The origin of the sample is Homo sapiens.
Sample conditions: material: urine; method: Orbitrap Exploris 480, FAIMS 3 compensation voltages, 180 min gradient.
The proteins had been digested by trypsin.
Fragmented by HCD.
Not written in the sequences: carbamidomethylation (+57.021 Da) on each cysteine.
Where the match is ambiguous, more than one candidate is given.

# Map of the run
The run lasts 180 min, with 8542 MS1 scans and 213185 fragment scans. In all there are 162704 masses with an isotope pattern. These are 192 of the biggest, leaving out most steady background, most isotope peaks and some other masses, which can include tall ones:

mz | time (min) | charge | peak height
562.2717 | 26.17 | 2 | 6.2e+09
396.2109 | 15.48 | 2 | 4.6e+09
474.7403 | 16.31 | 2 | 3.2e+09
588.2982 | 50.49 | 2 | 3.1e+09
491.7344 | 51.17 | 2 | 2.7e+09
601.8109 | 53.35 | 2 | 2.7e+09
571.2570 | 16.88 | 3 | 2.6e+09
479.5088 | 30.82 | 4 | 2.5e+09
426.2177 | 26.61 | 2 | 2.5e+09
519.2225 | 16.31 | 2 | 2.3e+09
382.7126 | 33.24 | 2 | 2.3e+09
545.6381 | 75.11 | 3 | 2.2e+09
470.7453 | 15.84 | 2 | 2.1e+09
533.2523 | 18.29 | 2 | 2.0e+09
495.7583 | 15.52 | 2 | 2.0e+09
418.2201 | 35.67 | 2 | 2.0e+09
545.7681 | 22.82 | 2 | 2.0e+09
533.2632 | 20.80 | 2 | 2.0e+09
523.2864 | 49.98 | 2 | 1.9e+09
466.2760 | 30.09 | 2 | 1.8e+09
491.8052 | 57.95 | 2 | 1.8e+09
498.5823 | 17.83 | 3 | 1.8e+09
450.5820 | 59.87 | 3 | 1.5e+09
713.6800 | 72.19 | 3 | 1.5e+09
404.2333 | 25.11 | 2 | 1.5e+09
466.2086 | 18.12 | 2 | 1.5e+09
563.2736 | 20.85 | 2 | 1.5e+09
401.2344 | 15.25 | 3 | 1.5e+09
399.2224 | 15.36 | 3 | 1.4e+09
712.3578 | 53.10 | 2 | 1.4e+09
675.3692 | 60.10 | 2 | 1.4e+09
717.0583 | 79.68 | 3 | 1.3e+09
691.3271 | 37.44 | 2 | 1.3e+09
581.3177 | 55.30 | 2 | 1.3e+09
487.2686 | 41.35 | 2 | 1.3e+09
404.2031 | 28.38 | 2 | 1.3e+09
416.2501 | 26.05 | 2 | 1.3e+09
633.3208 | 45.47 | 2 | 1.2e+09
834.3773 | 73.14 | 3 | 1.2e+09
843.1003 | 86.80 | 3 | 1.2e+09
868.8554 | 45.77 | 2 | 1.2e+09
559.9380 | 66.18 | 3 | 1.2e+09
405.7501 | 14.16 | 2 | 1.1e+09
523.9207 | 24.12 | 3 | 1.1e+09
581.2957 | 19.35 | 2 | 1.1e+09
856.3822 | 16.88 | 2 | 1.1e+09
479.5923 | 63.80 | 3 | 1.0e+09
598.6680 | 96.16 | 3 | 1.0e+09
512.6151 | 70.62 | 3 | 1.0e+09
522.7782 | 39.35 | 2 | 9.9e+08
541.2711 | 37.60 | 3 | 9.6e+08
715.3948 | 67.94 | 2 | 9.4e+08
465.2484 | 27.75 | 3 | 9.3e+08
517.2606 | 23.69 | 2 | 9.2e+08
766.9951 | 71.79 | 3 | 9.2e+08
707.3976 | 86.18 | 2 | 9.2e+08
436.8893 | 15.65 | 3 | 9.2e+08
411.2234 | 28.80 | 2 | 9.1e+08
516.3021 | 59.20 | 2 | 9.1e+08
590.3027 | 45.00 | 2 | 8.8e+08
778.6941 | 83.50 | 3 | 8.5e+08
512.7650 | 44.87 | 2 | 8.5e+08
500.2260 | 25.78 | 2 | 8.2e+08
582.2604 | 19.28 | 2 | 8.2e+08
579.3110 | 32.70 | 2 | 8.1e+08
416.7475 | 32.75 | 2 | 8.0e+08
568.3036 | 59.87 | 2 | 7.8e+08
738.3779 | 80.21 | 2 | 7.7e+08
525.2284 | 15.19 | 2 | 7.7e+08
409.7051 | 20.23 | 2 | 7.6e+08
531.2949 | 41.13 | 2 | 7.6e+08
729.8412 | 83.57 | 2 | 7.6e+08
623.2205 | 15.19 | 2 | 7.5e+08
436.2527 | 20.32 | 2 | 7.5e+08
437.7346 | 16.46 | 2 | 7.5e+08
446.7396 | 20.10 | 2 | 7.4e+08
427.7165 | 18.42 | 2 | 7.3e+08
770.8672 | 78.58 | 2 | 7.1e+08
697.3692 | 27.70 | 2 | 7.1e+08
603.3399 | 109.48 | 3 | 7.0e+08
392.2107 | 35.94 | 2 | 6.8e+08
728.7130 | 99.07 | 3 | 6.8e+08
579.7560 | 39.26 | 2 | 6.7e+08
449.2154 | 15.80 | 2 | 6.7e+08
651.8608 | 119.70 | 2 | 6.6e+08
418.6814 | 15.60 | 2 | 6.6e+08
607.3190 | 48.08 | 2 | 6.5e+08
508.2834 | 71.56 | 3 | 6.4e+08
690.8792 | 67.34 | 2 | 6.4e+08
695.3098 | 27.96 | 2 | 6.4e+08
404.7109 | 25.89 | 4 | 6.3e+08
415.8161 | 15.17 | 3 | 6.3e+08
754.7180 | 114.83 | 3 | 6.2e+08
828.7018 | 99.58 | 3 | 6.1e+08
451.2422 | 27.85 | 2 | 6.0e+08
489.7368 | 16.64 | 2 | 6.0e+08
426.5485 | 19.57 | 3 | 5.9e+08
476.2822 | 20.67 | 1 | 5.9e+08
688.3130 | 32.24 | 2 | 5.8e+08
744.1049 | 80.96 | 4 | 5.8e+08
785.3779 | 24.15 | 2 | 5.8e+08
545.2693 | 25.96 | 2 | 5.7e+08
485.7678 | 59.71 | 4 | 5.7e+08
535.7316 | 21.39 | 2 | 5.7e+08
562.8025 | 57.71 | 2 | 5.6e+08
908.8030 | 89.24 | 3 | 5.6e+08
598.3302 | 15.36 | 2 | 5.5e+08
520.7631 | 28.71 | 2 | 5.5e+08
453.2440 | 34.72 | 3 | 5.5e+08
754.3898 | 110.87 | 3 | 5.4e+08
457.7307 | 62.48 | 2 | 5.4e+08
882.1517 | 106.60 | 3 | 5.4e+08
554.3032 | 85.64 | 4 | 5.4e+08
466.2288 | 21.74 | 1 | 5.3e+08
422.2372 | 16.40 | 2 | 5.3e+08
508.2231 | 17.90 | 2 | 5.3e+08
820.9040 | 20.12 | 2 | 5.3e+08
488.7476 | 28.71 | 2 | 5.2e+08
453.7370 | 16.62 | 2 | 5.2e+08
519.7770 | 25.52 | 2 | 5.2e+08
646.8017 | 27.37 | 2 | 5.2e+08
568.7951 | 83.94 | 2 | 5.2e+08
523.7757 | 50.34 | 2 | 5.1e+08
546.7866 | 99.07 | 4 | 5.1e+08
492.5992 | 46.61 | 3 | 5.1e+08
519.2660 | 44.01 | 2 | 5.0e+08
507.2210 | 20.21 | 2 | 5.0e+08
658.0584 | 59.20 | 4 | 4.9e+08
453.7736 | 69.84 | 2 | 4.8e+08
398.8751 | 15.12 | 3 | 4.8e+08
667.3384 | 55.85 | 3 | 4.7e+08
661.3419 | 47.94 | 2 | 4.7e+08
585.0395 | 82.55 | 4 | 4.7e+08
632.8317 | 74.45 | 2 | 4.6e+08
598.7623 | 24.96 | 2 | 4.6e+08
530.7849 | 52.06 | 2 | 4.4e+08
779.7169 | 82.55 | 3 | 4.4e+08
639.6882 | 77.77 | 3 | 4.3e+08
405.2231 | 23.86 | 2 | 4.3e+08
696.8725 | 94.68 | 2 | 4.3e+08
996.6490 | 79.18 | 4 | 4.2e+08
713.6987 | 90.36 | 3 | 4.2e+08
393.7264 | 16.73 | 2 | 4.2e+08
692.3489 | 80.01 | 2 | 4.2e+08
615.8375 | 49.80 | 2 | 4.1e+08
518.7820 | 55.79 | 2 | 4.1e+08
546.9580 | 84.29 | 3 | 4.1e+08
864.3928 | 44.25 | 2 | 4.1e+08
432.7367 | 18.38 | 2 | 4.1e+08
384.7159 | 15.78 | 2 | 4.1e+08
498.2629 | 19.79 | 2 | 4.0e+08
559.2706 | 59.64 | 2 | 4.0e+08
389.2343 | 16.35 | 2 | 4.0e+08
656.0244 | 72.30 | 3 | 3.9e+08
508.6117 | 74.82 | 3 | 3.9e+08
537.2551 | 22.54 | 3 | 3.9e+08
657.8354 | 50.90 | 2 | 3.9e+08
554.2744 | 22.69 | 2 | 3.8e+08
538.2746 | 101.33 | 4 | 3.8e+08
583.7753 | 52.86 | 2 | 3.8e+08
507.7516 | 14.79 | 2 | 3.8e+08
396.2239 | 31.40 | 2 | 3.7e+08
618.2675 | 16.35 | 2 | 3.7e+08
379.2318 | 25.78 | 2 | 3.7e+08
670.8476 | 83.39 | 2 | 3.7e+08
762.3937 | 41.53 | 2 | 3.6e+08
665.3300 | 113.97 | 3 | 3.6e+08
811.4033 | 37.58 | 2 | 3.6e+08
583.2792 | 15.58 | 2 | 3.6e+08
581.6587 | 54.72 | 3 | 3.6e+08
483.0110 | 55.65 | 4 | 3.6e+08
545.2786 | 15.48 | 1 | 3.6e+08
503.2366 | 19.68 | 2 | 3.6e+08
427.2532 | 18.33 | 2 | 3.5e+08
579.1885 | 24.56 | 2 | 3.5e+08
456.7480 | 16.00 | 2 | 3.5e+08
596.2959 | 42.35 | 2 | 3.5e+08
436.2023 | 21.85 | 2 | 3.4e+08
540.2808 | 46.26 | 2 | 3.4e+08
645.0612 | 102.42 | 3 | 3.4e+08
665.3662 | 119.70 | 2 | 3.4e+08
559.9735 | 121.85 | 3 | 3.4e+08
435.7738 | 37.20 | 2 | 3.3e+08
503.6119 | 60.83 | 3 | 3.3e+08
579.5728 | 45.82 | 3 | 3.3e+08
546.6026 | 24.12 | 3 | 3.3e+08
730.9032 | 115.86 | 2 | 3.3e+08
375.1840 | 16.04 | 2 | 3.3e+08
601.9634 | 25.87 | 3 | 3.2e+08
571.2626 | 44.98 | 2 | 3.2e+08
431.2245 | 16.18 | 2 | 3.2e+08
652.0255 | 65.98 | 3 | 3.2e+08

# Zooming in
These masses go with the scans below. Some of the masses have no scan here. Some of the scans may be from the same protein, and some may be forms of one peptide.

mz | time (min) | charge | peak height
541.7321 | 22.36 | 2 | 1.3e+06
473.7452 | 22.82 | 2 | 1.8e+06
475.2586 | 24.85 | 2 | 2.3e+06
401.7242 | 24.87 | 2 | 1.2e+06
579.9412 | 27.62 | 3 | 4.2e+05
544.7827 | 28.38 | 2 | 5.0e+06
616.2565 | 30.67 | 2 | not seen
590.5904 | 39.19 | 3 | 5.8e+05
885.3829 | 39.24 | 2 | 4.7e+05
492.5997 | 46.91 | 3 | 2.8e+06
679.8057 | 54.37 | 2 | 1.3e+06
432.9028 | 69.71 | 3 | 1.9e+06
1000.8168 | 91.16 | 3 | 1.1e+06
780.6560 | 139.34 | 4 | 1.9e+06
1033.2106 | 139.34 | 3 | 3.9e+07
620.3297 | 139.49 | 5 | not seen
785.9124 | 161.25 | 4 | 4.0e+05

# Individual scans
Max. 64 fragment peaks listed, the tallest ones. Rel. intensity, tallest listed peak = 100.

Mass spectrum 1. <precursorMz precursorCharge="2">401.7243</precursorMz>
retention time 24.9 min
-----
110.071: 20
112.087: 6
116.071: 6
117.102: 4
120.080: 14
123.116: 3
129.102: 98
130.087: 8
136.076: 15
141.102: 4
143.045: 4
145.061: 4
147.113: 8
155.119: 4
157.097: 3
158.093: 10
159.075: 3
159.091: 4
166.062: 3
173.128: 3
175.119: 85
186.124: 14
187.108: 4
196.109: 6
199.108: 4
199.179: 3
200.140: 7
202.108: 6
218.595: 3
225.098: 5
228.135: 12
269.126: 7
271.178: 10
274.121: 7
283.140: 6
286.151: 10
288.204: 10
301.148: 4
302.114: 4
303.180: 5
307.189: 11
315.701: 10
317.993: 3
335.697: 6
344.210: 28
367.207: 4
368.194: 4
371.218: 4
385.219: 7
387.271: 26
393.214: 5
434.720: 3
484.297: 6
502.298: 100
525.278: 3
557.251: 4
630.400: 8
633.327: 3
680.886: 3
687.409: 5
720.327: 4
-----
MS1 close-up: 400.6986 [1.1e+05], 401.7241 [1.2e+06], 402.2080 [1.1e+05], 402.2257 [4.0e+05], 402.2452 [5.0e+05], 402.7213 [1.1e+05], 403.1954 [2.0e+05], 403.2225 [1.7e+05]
Match: DGKDVLR
Est. probability: 99%
Runners-up: none found
Protein: Collagen alpha-1(XVIII) chain (COL18A1, P39060)
Ions assigned: 112.087 = imm. R-NH3 | 145.061 = a2 | 158.093 = y1-NH3 | 175.119 = y1 | 186.124 = int GK | 271.178 = y2-NH3 | 283.140 = b3-H2O | 288.204 = y2 | 301.148 = b3 | 307.189 = y5-NH3^2+ | 315.701 = y5^2+ | 335.697 = y6-NH3^2+ | 344.210 = y6^2+ | 387.271 = y3 | 393.214 = precursor-NH3^2+ | 502.298 = y4 | 630.400 = y5 | 687.409 = y6

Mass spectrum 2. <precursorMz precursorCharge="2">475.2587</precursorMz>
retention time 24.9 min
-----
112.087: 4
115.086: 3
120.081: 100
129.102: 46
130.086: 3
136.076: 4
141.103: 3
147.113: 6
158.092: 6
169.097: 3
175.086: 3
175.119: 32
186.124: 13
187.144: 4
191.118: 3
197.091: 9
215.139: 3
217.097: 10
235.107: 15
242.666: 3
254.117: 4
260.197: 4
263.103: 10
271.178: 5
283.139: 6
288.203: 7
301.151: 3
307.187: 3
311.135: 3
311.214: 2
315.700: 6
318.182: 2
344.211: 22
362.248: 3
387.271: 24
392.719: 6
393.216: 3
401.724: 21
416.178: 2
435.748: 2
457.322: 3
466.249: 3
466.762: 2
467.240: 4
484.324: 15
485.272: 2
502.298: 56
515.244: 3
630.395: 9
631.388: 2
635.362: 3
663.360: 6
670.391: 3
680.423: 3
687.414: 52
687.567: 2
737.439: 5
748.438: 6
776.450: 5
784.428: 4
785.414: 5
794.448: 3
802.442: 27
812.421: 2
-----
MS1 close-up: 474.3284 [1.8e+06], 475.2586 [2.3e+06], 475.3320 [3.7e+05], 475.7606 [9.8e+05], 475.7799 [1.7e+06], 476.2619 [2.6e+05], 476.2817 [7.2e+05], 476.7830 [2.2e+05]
Compared with scan 1, this peptide measures about 147.07 Da heavier. The two peak together, so the shorter may have broken off the longer in the ion source. Recurring here: scan 1's y1, y2, y3, y4, y5, y5^2+, y6 and y6^2+.
Match: FDGKDVLR
Est. probability: 99%
Runners-up: none found
Protein: Collagen alpha-1(XVIII) chain (COL18A1, P39060)
Ions assigned: 112.087 = imm. R-NH3 | 120.081 = imm. F | 158.092 = y1-NH3 | 175.119 = y1 | 186.124 = int GK | 235.107 = a2 | 263.103 = b2 | 271.178 = y2-NH3 | 288.203 = y2 | 301.151 = int DGK | 307.187 = y5-NH3^2+ | 315.700 = y5^2+ | 344.211 = y6^2+ | 387.271 = y3 | 392.719 = y7-H2O^2+ | 393.216 = y7-NH3^2+ | 401.724 = y7^2+ | 416.178 = int DGKD | 466.249 = precursor-H2O^2+ | 485.272 = y4-NH3 | 502.298 = y4 | 630.395 = y5 | 670.391 = y6-NH3 | 687.414 = y6 | 784.428 = y7-H2O | 785.414 = y7-NH3 | 802.442 = y7

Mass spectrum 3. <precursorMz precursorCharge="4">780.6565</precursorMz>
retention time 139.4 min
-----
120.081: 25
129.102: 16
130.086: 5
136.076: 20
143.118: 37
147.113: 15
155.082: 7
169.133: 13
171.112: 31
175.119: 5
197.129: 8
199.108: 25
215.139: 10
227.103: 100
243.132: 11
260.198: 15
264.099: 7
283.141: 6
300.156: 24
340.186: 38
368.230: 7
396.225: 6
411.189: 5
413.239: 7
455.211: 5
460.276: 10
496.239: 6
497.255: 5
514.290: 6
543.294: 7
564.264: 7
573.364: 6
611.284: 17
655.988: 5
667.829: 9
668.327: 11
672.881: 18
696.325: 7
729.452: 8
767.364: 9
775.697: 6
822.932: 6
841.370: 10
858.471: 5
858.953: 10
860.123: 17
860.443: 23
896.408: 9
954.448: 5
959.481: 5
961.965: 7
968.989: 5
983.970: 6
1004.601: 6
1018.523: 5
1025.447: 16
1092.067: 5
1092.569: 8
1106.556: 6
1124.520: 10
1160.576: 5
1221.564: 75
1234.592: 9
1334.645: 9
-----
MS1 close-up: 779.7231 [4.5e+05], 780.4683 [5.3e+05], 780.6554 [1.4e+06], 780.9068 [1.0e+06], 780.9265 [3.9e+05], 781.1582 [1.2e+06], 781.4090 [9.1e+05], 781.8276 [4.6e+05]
Match: GLELEPGAGLFVAQAGGADPDKFQGVIAELK, carrying a sodium ion in place of a proton (+21.982 Da) at an undetermined site
Est. probability: 40%
Runners-up: none found
Protein: Collagen alpha-1(XVIII) chain (COL18A1, P39060), if the peptide is right
Ions assigned: 120.081 = imm. F | 129.102 = y1-H2O | 130.086 = y1-NH3 | 143.118 = a2 | 147.113 = y1 | 171.112 = b2 | 260.198 = y2 | 283.141 = int PGAG | 300.156 = b3 | 340.186 = int LEP | 396.225 = int PGAGL | 413.239 = b4 | 460.276 = y4 | 543.294 = int PGAGLF | 573.364 = y5 | 672.881 = y12^2+ | 729.452 = y7 | 860.123 = y26^3+ | 860.443 = y17-H2O^2+ | 968.989 = y19^2+ | 1018.523 = y20^2+ | 1092.067 = y21^2+ | 1092.569 = y21^2+ M+1

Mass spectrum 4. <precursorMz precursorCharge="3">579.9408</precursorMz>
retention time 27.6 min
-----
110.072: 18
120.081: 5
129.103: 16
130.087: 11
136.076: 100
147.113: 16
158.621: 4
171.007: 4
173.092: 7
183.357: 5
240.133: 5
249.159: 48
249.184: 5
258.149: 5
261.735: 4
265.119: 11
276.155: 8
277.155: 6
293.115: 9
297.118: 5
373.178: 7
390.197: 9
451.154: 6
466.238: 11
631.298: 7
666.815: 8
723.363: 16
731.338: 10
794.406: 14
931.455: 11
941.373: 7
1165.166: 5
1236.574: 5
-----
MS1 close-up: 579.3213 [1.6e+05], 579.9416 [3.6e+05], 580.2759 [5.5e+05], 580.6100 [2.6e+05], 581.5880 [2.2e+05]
Match: LYEANSEHAGYLNEK
Est. probability: 99%
Runners-up: none found
Protein: SPARC-like protein 1 (SPARCL1, Q14515)
Ions assigned: 110.072 = imm. H | 129.103 = y1-H2O | 130.087 = y1-NH3 | 136.076 = imm. Y | 147.113 = y1 | 249.159 = a2 | 258.149 = y2-H2O | 265.119 = int YE-CO | 276.155 = y2 | 277.155 = b2 | 293.115 = int YE | 373.178 = y3-NH3 | 390.197 = y3 | 466.238 = y8^2+ | 631.298 = y11^2+ | 666.815 = y12^2+ | 723.363 = y6 | 731.338 = y13^2+ | 794.406 = y7 | 931.455 = y8

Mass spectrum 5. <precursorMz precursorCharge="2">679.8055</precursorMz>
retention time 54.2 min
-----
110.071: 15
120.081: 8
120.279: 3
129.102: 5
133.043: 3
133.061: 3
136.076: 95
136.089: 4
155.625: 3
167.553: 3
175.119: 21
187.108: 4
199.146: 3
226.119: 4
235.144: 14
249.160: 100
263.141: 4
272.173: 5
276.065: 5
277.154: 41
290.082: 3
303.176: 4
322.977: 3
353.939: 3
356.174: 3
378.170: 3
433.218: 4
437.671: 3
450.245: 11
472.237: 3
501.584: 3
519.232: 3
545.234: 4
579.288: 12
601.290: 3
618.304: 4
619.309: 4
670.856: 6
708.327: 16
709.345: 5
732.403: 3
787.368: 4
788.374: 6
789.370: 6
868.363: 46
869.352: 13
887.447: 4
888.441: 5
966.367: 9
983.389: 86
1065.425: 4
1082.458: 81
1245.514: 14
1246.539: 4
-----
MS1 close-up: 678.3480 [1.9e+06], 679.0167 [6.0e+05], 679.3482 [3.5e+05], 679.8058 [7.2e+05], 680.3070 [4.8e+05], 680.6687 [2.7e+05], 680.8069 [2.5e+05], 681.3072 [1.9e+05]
Match: LYVDCEEFQR
Est. probability: 99%
Runners-up: none found
Protein: Collagen alpha-1(XVIII) chain (COL18A1, P39060)
Ions assigned: 120.081 = imm. F | 133.043 = imm. C(cam) | 136.076 = imm. Y | 175.119 = y1 | 235.144 = int YV-CO | 249.160 = a2 | 263.141 = int YV | 276.065 = int DC | 277.154 = b2 | 290.082 = int CE | 303.176 = y2 | 433.218 = y3-NH3 | 450.245 = y3 | 579.288 = y4 | 708.327 = y5 | 868.363 = y6 | 966.367 = y7-NH3 | 983.389 = y7 | 1065.425 = y8-NH3 | 1082.458 = y8 | 1245.514 = y9

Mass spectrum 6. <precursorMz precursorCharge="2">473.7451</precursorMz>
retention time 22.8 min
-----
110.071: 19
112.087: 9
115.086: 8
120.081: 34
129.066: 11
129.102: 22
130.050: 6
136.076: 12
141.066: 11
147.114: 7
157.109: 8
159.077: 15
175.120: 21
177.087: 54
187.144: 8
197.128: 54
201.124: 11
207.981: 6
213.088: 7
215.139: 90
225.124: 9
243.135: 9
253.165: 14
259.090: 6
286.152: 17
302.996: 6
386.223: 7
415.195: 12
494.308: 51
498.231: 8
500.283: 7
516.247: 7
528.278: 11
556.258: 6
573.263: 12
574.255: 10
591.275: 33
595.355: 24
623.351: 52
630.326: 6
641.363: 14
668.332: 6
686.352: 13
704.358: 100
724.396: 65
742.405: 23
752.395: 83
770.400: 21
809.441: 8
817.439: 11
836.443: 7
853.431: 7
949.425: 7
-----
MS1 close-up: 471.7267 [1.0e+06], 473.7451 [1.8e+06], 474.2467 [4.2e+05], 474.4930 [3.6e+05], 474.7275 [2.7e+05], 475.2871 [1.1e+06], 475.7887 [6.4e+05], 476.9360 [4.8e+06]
Match: ELLREETG
Est. probability: 99%
Runners-up: none found
Protein: Collagen alpha-1(XVIII) chain (COL18A1, P39060)
Ions assigned: 112.087 = imm. R-NH3 | 159.077 = y2-H2O | 177.087 = y2 | 215.139 = a2 | 225.124 = b2-H2O | 243.135 = b2 | 259.090 = int EE | 286.152 = int RE | 415.195 = int REE | 494.308 = b4-H2O | 528.278 = int LREE | 573.263 = y5-H2O | 591.275 = y5 | 623.351 = b5-H2O | 641.363 = b5 | 686.352 = y6-H2O | 704.358 = y6 | 742.405 = a6 | 752.395 = b6-H2O | 770.400 = b6 | 817.439 = y7

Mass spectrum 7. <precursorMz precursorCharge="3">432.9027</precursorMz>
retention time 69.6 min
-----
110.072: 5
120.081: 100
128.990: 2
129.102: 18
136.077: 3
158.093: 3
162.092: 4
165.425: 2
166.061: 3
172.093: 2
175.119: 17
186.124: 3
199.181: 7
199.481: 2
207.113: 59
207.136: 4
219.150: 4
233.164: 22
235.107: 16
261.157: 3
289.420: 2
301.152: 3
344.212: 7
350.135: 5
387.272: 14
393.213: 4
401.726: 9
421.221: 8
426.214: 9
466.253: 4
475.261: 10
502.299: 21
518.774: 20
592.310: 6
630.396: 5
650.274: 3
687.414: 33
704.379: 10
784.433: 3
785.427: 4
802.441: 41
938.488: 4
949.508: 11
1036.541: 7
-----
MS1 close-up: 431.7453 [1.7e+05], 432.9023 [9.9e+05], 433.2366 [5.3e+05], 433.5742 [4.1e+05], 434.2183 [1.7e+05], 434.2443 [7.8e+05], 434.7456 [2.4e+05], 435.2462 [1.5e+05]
Against scan 2, the neutral mass is about 347.18 Da heavier. Shared peaks include scan 2's y1, y3, y4, y5, y6, y6^2+, y7 and y7^2+.
Match: IFSFDGKDVLR
Est. probability: 99%
Runners-up: none found
Protein: Collagen alpha-1(XVIII) chain (COL18A1, P39060)
Ions assigned: 120.081 = imm. F | 158.093 = y1-NH3 | 175.119 = y1 | 186.124 = int GK | 207.113 = int FS-CO | 233.164 = a2 | 235.107 = int FS | 261.157 = b2 | 301.152 = int DGK | 344.212 = y6^2+ | 350.135 = int SFD | 387.272 = y3 | 393.213 = y7-NH3^2+ | 401.726 = y7^2+ | 466.253 = y8-H2O^2+ | 475.261 = y8^2+ | 502.299 = y4 | 518.774 = y9^2+ | 592.310 = y10^2+ | 630.396 = y5 | 687.414 = y6 | 784.433 = y7-H2O | 802.441 = y7 | 949.508 = y8 | 1036.541 = y9

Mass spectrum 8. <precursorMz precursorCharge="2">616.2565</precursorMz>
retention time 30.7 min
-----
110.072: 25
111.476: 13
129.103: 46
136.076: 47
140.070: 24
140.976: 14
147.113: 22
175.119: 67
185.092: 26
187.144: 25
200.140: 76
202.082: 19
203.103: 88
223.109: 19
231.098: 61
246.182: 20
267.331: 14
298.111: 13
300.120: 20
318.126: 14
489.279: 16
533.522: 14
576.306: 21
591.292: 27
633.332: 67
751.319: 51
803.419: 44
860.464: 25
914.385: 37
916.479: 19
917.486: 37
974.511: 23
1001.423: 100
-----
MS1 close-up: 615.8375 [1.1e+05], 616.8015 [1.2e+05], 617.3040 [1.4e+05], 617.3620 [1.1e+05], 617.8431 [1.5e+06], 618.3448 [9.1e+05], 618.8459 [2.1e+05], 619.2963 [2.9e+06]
Match: TESYCETWR
Est. probability: 99%
Runners-up: none found
Protein: Collagen alpha-1(XVIII) chain (COL18A1, P39060)
Ions assigned: 136.076 = imm. Y | 175.119 = y1 | 203.103 = a2 | 231.098 = b2 | 300.120 = b3-H2O | 318.126 = b3 | 591.292 = y4 | 751.319 = y5 | 914.385 = y6 | 1001.423 = y7

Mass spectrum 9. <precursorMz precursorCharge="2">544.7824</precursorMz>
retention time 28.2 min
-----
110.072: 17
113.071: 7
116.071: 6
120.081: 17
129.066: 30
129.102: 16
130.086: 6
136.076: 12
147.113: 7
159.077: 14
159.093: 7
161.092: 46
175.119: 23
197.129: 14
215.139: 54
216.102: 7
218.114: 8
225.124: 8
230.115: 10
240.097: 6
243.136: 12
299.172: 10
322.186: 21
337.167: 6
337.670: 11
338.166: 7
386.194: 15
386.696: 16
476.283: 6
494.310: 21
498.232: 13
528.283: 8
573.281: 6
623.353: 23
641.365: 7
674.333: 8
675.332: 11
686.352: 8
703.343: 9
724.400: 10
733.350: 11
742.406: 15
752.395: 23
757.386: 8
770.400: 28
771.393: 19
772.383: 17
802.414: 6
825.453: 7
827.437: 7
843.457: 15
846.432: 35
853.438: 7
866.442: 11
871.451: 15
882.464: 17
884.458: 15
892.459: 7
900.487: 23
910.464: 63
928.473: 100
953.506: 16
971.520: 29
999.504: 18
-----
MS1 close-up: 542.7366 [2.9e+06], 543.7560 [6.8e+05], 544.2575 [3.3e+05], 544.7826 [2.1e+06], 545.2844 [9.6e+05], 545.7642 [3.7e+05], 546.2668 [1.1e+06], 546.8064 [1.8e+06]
Against scan 6, the neutral mass is about 142.07 Da heavier. The peaks in common include that scan's b2, b5 and b6. Moved by the same mass: that scan's y5 to 733.350 (y7 here), y6 to 846.432 (y8 here).
Match: ELLREETGAA
Est. probability: 99%
Runners-up: none found
Protein: Collagen alpha-1(XVIII) chain (COL18A1, P39060)
Ions assigned: 129.066 = int GA | 159.077 = int TG | 161.092 = y2 | 215.139 = a2 | 218.114 = y3 | 225.124 = b2-H2O | 230.115 = int TGA | 243.136 = b2 | 494.310 = b4-H2O | 623.353 = b5-H2O | 641.365 = b5 | 733.350 = y7 | 742.406 = a6 | 752.395 = b6-H2O | 770.400 = b6 | 843.457 = a7 | 846.432 = y8 | 853.438 = b7-H2O | 871.451 = b7 | 910.464 = b8-H2O | 928.473 = b8 | 971.520 = a9 | 999.504 = b9

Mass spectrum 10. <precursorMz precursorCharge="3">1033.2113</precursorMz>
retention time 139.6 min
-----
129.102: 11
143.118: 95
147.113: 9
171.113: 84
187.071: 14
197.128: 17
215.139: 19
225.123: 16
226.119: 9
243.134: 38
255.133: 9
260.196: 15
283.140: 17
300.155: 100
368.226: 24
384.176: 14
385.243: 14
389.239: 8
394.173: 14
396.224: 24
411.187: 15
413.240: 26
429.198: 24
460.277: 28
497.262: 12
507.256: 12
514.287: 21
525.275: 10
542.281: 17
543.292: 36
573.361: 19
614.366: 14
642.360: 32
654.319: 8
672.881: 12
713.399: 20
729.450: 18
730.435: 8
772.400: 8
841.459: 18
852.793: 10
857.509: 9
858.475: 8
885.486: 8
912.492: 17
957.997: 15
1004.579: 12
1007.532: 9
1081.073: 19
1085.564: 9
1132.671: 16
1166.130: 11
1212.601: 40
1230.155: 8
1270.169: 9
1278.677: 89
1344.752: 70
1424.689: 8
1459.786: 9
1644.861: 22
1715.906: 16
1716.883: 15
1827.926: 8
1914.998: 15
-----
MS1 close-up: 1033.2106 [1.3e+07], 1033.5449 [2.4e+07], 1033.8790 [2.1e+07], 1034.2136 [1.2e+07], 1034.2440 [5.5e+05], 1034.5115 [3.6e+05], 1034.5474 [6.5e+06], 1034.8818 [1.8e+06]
Match: GLELEPGAGLFVAQAGGADPDKFQGVIAELK
Est. probability: 99%
Runners-up: none found
Protein: Collagen alpha-1(XVIII) chain (COL18A1, P39060)
Ions assigned: 129.102 = y1-H2O | 143.118 = a2 | 147.113 = y1 | 171.113 = b2 | 187.071 = int AD | 215.139 = int LE-CO | 225.123 = int LE-H2O | 226.119 = int PGA | 243.134 = int LE | 260.196 = y2 | 283.140 = int PGAG | 300.155 = b3 | 385.243 = a4 | 389.239 = y3 | 396.224 = int PGAGL | 413.240 = b4 | 460.277 = y4 | 514.287 = a5 | 542.281 = b5 | 543.292 = int PGAGLF | 573.361 = y5 | 672.881 = y12^2+ | 729.450 = y7 | 857.509 = y8 | 957.997 = y19^2+ | 1004.579 = y9 | 1007.532 = y20^2+ | 1081.073 = y21^2+ | 1132.671 = y10 | 1166.130 = y23^2+ | 1230.155 = y25^2+ | 1270.169 = y26-NH3^2+ | 1278.677 = y26^2+ | 1344.752 = y12 | 1459.786 = y13 | 1644.861 = y16 | 1715.906 = y17 | 1914.998 = y19

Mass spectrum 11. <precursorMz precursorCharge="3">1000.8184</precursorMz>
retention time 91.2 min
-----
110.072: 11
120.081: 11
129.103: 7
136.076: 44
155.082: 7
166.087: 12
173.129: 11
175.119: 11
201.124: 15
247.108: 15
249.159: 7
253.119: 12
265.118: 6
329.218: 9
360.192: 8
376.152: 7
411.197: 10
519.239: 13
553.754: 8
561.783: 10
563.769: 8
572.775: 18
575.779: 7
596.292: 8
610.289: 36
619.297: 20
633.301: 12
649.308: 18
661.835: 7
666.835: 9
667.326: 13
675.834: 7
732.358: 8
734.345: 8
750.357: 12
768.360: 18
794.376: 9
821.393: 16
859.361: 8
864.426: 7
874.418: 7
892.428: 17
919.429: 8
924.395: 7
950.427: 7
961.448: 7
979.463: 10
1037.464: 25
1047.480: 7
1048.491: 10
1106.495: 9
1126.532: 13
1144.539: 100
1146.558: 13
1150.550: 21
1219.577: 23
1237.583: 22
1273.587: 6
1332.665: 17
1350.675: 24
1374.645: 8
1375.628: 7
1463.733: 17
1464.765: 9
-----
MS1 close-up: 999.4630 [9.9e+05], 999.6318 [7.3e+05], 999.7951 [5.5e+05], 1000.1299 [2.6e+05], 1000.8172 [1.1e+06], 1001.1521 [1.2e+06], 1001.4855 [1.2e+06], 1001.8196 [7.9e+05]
Match: LSGVQDGHQDISLLYTEPGAGQTHTAASF
Est. probability: 99%
Runners-up: none found
Protein: Collagen alpha-1(XVIII) chain (COL18A1, P39060)
Ions assigned: 110.072 = imm. H | 120.081 = imm. F | 136.076 = imm. Y | 155.082 = int PG | 166.087 = y1 | 173.129 = a2 | 201.124 = b2 | 247.108 = int YT-H2O | 253.119 = y2 | 265.118 = int YT | 411.197 = int THTA | 519.239 = b10^2+ | 563.769 = y12-H2O^2+ | 572.775 = y12^2+ | 575.779 = b11^2+ | 610.289 = b12-H2O^2+ | 619.297 = b12^2+ | 633.301 = y6 | 666.835 = b13-H2O^2+ | 667.326 = b13-NH3^2+ | 675.834 = b13^2+ | 734.345 = y7 | 794.376 = b8 | 864.426 = b16^2+ | 919.429 = y9 | 1037.464 = b10 | 1047.480 = y11 | 1126.532 = y12-H2O | 1144.539 = y12 | 1150.550 = b11 | 1219.577 = b12-H2O | 1237.583 = b12 | 1273.587 = y13 | 1332.665 = b13-H2O | 1350.675 = b13 | 1374.645 = y14 | 1463.733 = b14

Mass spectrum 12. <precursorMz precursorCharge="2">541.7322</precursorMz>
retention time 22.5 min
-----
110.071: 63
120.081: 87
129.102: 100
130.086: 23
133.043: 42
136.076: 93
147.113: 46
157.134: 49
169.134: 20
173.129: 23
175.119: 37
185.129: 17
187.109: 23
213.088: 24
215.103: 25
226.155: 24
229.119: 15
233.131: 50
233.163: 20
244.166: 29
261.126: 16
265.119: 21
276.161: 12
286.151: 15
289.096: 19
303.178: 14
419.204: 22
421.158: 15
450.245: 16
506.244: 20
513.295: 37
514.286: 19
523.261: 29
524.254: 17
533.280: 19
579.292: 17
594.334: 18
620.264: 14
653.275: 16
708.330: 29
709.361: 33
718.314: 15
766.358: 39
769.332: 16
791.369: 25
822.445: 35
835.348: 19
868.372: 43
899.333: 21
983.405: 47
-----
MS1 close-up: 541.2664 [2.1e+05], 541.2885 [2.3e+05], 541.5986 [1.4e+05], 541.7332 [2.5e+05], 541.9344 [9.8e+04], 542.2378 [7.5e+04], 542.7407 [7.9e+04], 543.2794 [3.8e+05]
Against scan 5, this peptide measures about 276.15 Da lighter. Shared peaks include scan 5's y1, y2, y3, y4, y5, y6 and y7.
Match: VDCEEFQR
Est. probability: 99%
Runners-up: none found
Protein: Collagen alpha-1(XVIII) chain (COL18A1, P39060)
Ions assigned: 120.081 = imm. F | 133.043 = imm. C(cam) | 175.119 = y1 | 187.109 = a2 | 215.103 = b2 | 286.151 = y2-NH3 | 303.178 = y2 | 450.245 = y3 | 579.292 = y4 | 708.330 = y5 | 868.372 = y6 | 983.405 = y7

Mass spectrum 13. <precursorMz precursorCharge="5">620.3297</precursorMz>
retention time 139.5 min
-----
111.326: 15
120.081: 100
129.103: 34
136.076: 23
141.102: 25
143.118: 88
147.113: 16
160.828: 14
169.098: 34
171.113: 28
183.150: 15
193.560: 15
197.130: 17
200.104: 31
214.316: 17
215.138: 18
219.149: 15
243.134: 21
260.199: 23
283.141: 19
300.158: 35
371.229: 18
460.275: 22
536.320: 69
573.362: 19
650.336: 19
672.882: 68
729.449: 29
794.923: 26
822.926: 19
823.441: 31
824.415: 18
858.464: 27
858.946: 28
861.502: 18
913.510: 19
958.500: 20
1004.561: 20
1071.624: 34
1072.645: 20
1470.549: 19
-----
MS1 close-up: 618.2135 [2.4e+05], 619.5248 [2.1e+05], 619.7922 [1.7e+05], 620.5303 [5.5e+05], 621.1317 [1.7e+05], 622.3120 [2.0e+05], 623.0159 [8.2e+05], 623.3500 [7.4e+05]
Same neutral mass as scan 10, in a different charge state and at about the same time. The peaks in common include that scan's b3, y1, y2, y4, y5, y7, y9 and y12^2+.
Match: GLELEPGAGLFVAQAGGADPDKFQGVIAELK
Est. probability: 90%
Runners-up: none found
Protein: Collagen alpha-1(XVIII) chain (COL18A1, P39060)
Ions assigned: 120.081 = imm. F | 129.103 = y1-H2O | 143.118 = a2 | 147.113 = y1 | 171.113 = b2 | 200.104 = int AQ | 215.138 = int LE-CO | 243.134 = int LE | 260.199 = y2 | 283.141 = int PGAG | 300.158 = b3 | 371.229 = y3-H2O | 460.275 = y4 | 573.362 = y5 | 672.882 = y12^2+ | 729.449 = y7 | 822.926 = y16^2+ | 824.415 = b9 | 858.464 = y17^2+ | 1004.561 = y9

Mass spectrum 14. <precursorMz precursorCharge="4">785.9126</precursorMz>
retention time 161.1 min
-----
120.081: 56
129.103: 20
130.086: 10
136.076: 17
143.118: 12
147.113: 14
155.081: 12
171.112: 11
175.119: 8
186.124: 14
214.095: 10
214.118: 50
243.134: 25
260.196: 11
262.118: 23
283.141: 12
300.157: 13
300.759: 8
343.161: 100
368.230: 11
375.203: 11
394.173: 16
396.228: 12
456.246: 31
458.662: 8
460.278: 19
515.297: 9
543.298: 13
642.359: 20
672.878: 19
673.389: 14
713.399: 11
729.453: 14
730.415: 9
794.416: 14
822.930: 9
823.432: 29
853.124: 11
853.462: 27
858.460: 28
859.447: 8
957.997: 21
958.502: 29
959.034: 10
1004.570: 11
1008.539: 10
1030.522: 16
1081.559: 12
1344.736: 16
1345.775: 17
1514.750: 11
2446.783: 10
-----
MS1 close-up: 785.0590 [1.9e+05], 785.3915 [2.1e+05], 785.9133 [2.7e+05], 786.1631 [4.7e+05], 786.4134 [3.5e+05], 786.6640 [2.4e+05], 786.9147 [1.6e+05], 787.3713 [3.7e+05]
Match: (+43.01)-GLELEPGAGLFVAQAGGADPDKFQGVIAELK
Est. probability: 40%
Runners-up: none found
Protein: Collagen alpha-1(XVIII) chain (COL18A1, P39060), if the peptide is right
Ions assigned: 120.081 = imm. F | 129.103 = y1-H2O | 130.086 = y1-NH3 | 143.118 = int GL-CO | 147.113 = y1 | 155.081 = int PG | 171.112 = int GL | 186.124 = a2 | 214.118 = b2 | 243.134 = int LE | 260.196 = y2 | 283.141 = int PGAG | 343.161 = b3 | 456.246 = b4 | 460.278 = y4 | 672.878 = y12^2+ | 729.453 = y7 | 794.416 = y15^2+ | 822.930 = y16^2+ | 858.460 = y17^2+ | 957.997 = y19^2+ | 958.502 = y19^2+ M+1 | 1004.570 = y9 | 1344.736 = y12

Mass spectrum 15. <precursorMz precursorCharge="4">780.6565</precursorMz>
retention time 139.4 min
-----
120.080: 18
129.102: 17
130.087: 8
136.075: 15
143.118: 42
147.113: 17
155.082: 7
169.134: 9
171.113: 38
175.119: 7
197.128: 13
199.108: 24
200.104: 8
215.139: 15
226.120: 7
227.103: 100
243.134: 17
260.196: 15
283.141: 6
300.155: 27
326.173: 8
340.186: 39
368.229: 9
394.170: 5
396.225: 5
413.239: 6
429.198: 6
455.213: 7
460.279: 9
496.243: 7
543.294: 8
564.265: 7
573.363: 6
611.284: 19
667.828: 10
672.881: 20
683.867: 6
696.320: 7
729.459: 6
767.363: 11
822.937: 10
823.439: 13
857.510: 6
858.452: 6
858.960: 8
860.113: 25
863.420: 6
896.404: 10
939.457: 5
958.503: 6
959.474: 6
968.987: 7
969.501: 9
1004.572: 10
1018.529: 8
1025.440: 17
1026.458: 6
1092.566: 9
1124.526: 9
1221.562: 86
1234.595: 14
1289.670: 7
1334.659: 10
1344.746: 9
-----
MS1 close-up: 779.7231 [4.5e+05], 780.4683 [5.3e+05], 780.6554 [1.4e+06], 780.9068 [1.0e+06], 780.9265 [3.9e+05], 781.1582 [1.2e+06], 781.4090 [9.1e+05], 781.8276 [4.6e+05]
Match: no confident match

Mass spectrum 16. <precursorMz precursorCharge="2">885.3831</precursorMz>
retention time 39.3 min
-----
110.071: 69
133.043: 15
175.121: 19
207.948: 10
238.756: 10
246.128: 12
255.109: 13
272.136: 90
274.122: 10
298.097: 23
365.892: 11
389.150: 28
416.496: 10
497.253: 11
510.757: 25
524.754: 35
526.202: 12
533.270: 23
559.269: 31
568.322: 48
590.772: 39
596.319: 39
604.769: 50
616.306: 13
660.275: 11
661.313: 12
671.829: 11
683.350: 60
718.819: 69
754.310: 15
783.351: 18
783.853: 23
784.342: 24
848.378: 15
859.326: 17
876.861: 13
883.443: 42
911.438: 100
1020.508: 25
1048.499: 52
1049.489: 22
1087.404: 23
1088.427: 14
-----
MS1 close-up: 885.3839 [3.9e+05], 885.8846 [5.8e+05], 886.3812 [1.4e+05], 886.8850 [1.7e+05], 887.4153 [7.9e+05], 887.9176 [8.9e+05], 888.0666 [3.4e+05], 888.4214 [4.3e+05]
Match: RDPQVSPMHCLDEEG
Est. probability: 99%
Runners-up: none found
Protein: Collagen alpha-1(XVIII) chain (COL18A1, P39060)
Ions assigned: 110.071 = imm. H | 133.043 = imm. C(cam) | 246.128 = int CL-CO | 255.109 = b2-NH3 | 272.136 = b2 | 274.122 = int CL | 298.097 = int HC | 389.150 = int CLD | 497.253 = b4 | 524.754 = b9^2+ | 568.322 = a5 | 596.319 = b5 | 604.769 = b10^2+ | 661.313 = b11^2+ | 683.350 = b6 | 718.819 = b12^2+ | 783.351 = b13^2+ | 783.853 = b13^2+ M+1 | 859.326 = y7 | 876.861 = precursor-NH3^2+ | 883.443 = a8 | 911.438 = b8 | 1020.508 = a9 | 1048.499 = b9 | 1087.404 = y9

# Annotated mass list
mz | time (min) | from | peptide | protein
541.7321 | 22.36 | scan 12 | VDCEEFQR | COL18A1
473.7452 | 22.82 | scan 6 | ELLREETG | COL18A1
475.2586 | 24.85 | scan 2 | FDGKDVLR | COL18A1
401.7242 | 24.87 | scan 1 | DGKDVLR | COL18A1
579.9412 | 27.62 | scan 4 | LYEANSEHAGYLNEK | SPARCL1
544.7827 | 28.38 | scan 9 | ELLREETGAA | COL18A1
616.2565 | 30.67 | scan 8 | TESYCETWR | COL18A1
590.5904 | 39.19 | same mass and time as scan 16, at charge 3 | RDPQVSPMHCLDEEG | COL18A1
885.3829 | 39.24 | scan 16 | RDPQVSPMHCLDEEG | COL18A1
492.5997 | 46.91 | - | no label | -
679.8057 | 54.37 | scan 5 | LYVDCEEFQR | COL18A1
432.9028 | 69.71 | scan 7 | IFSFDGKDVLR | COL18A1
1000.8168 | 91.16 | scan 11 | LSGVQDGHQDISLLYTEPGAGQTHTAASF | COL18A1
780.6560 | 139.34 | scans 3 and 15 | GLELEPGAGLFVAQAGGADPDKFQGVIAELK with a sodium ion in place of a proton (+21.982 Da) (unlocalised) (only a guess) | COL18A1, if the peptide is right
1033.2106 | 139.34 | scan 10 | GLELEPGAGLFVAQAGGADPDKFQGVIAELK | COL18A1
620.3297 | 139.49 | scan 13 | GLELEPGAGLFVAQAGGADPDKFQGVIAELK | COL18A1
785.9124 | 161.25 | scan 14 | (+43.01)-GLELEPGAGLFVAQAGGADPDKFQGVIAELK (only a guess) | COL18A1, if the peptide is right

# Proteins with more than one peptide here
- Scans 1, 2, 5, 6, 7, 8, 9, 10, 11, 12, 13 and 16: 11 peptides of Collagen alpha-1(XVIII) chain (COL18A1, P39060). These scans cover residues 540-568, 591-600, 609-639, 642-656, 675-684, 1671-1681 and 1702-1710 of its 1754 residues. Scans 3 and 14 may belong here too.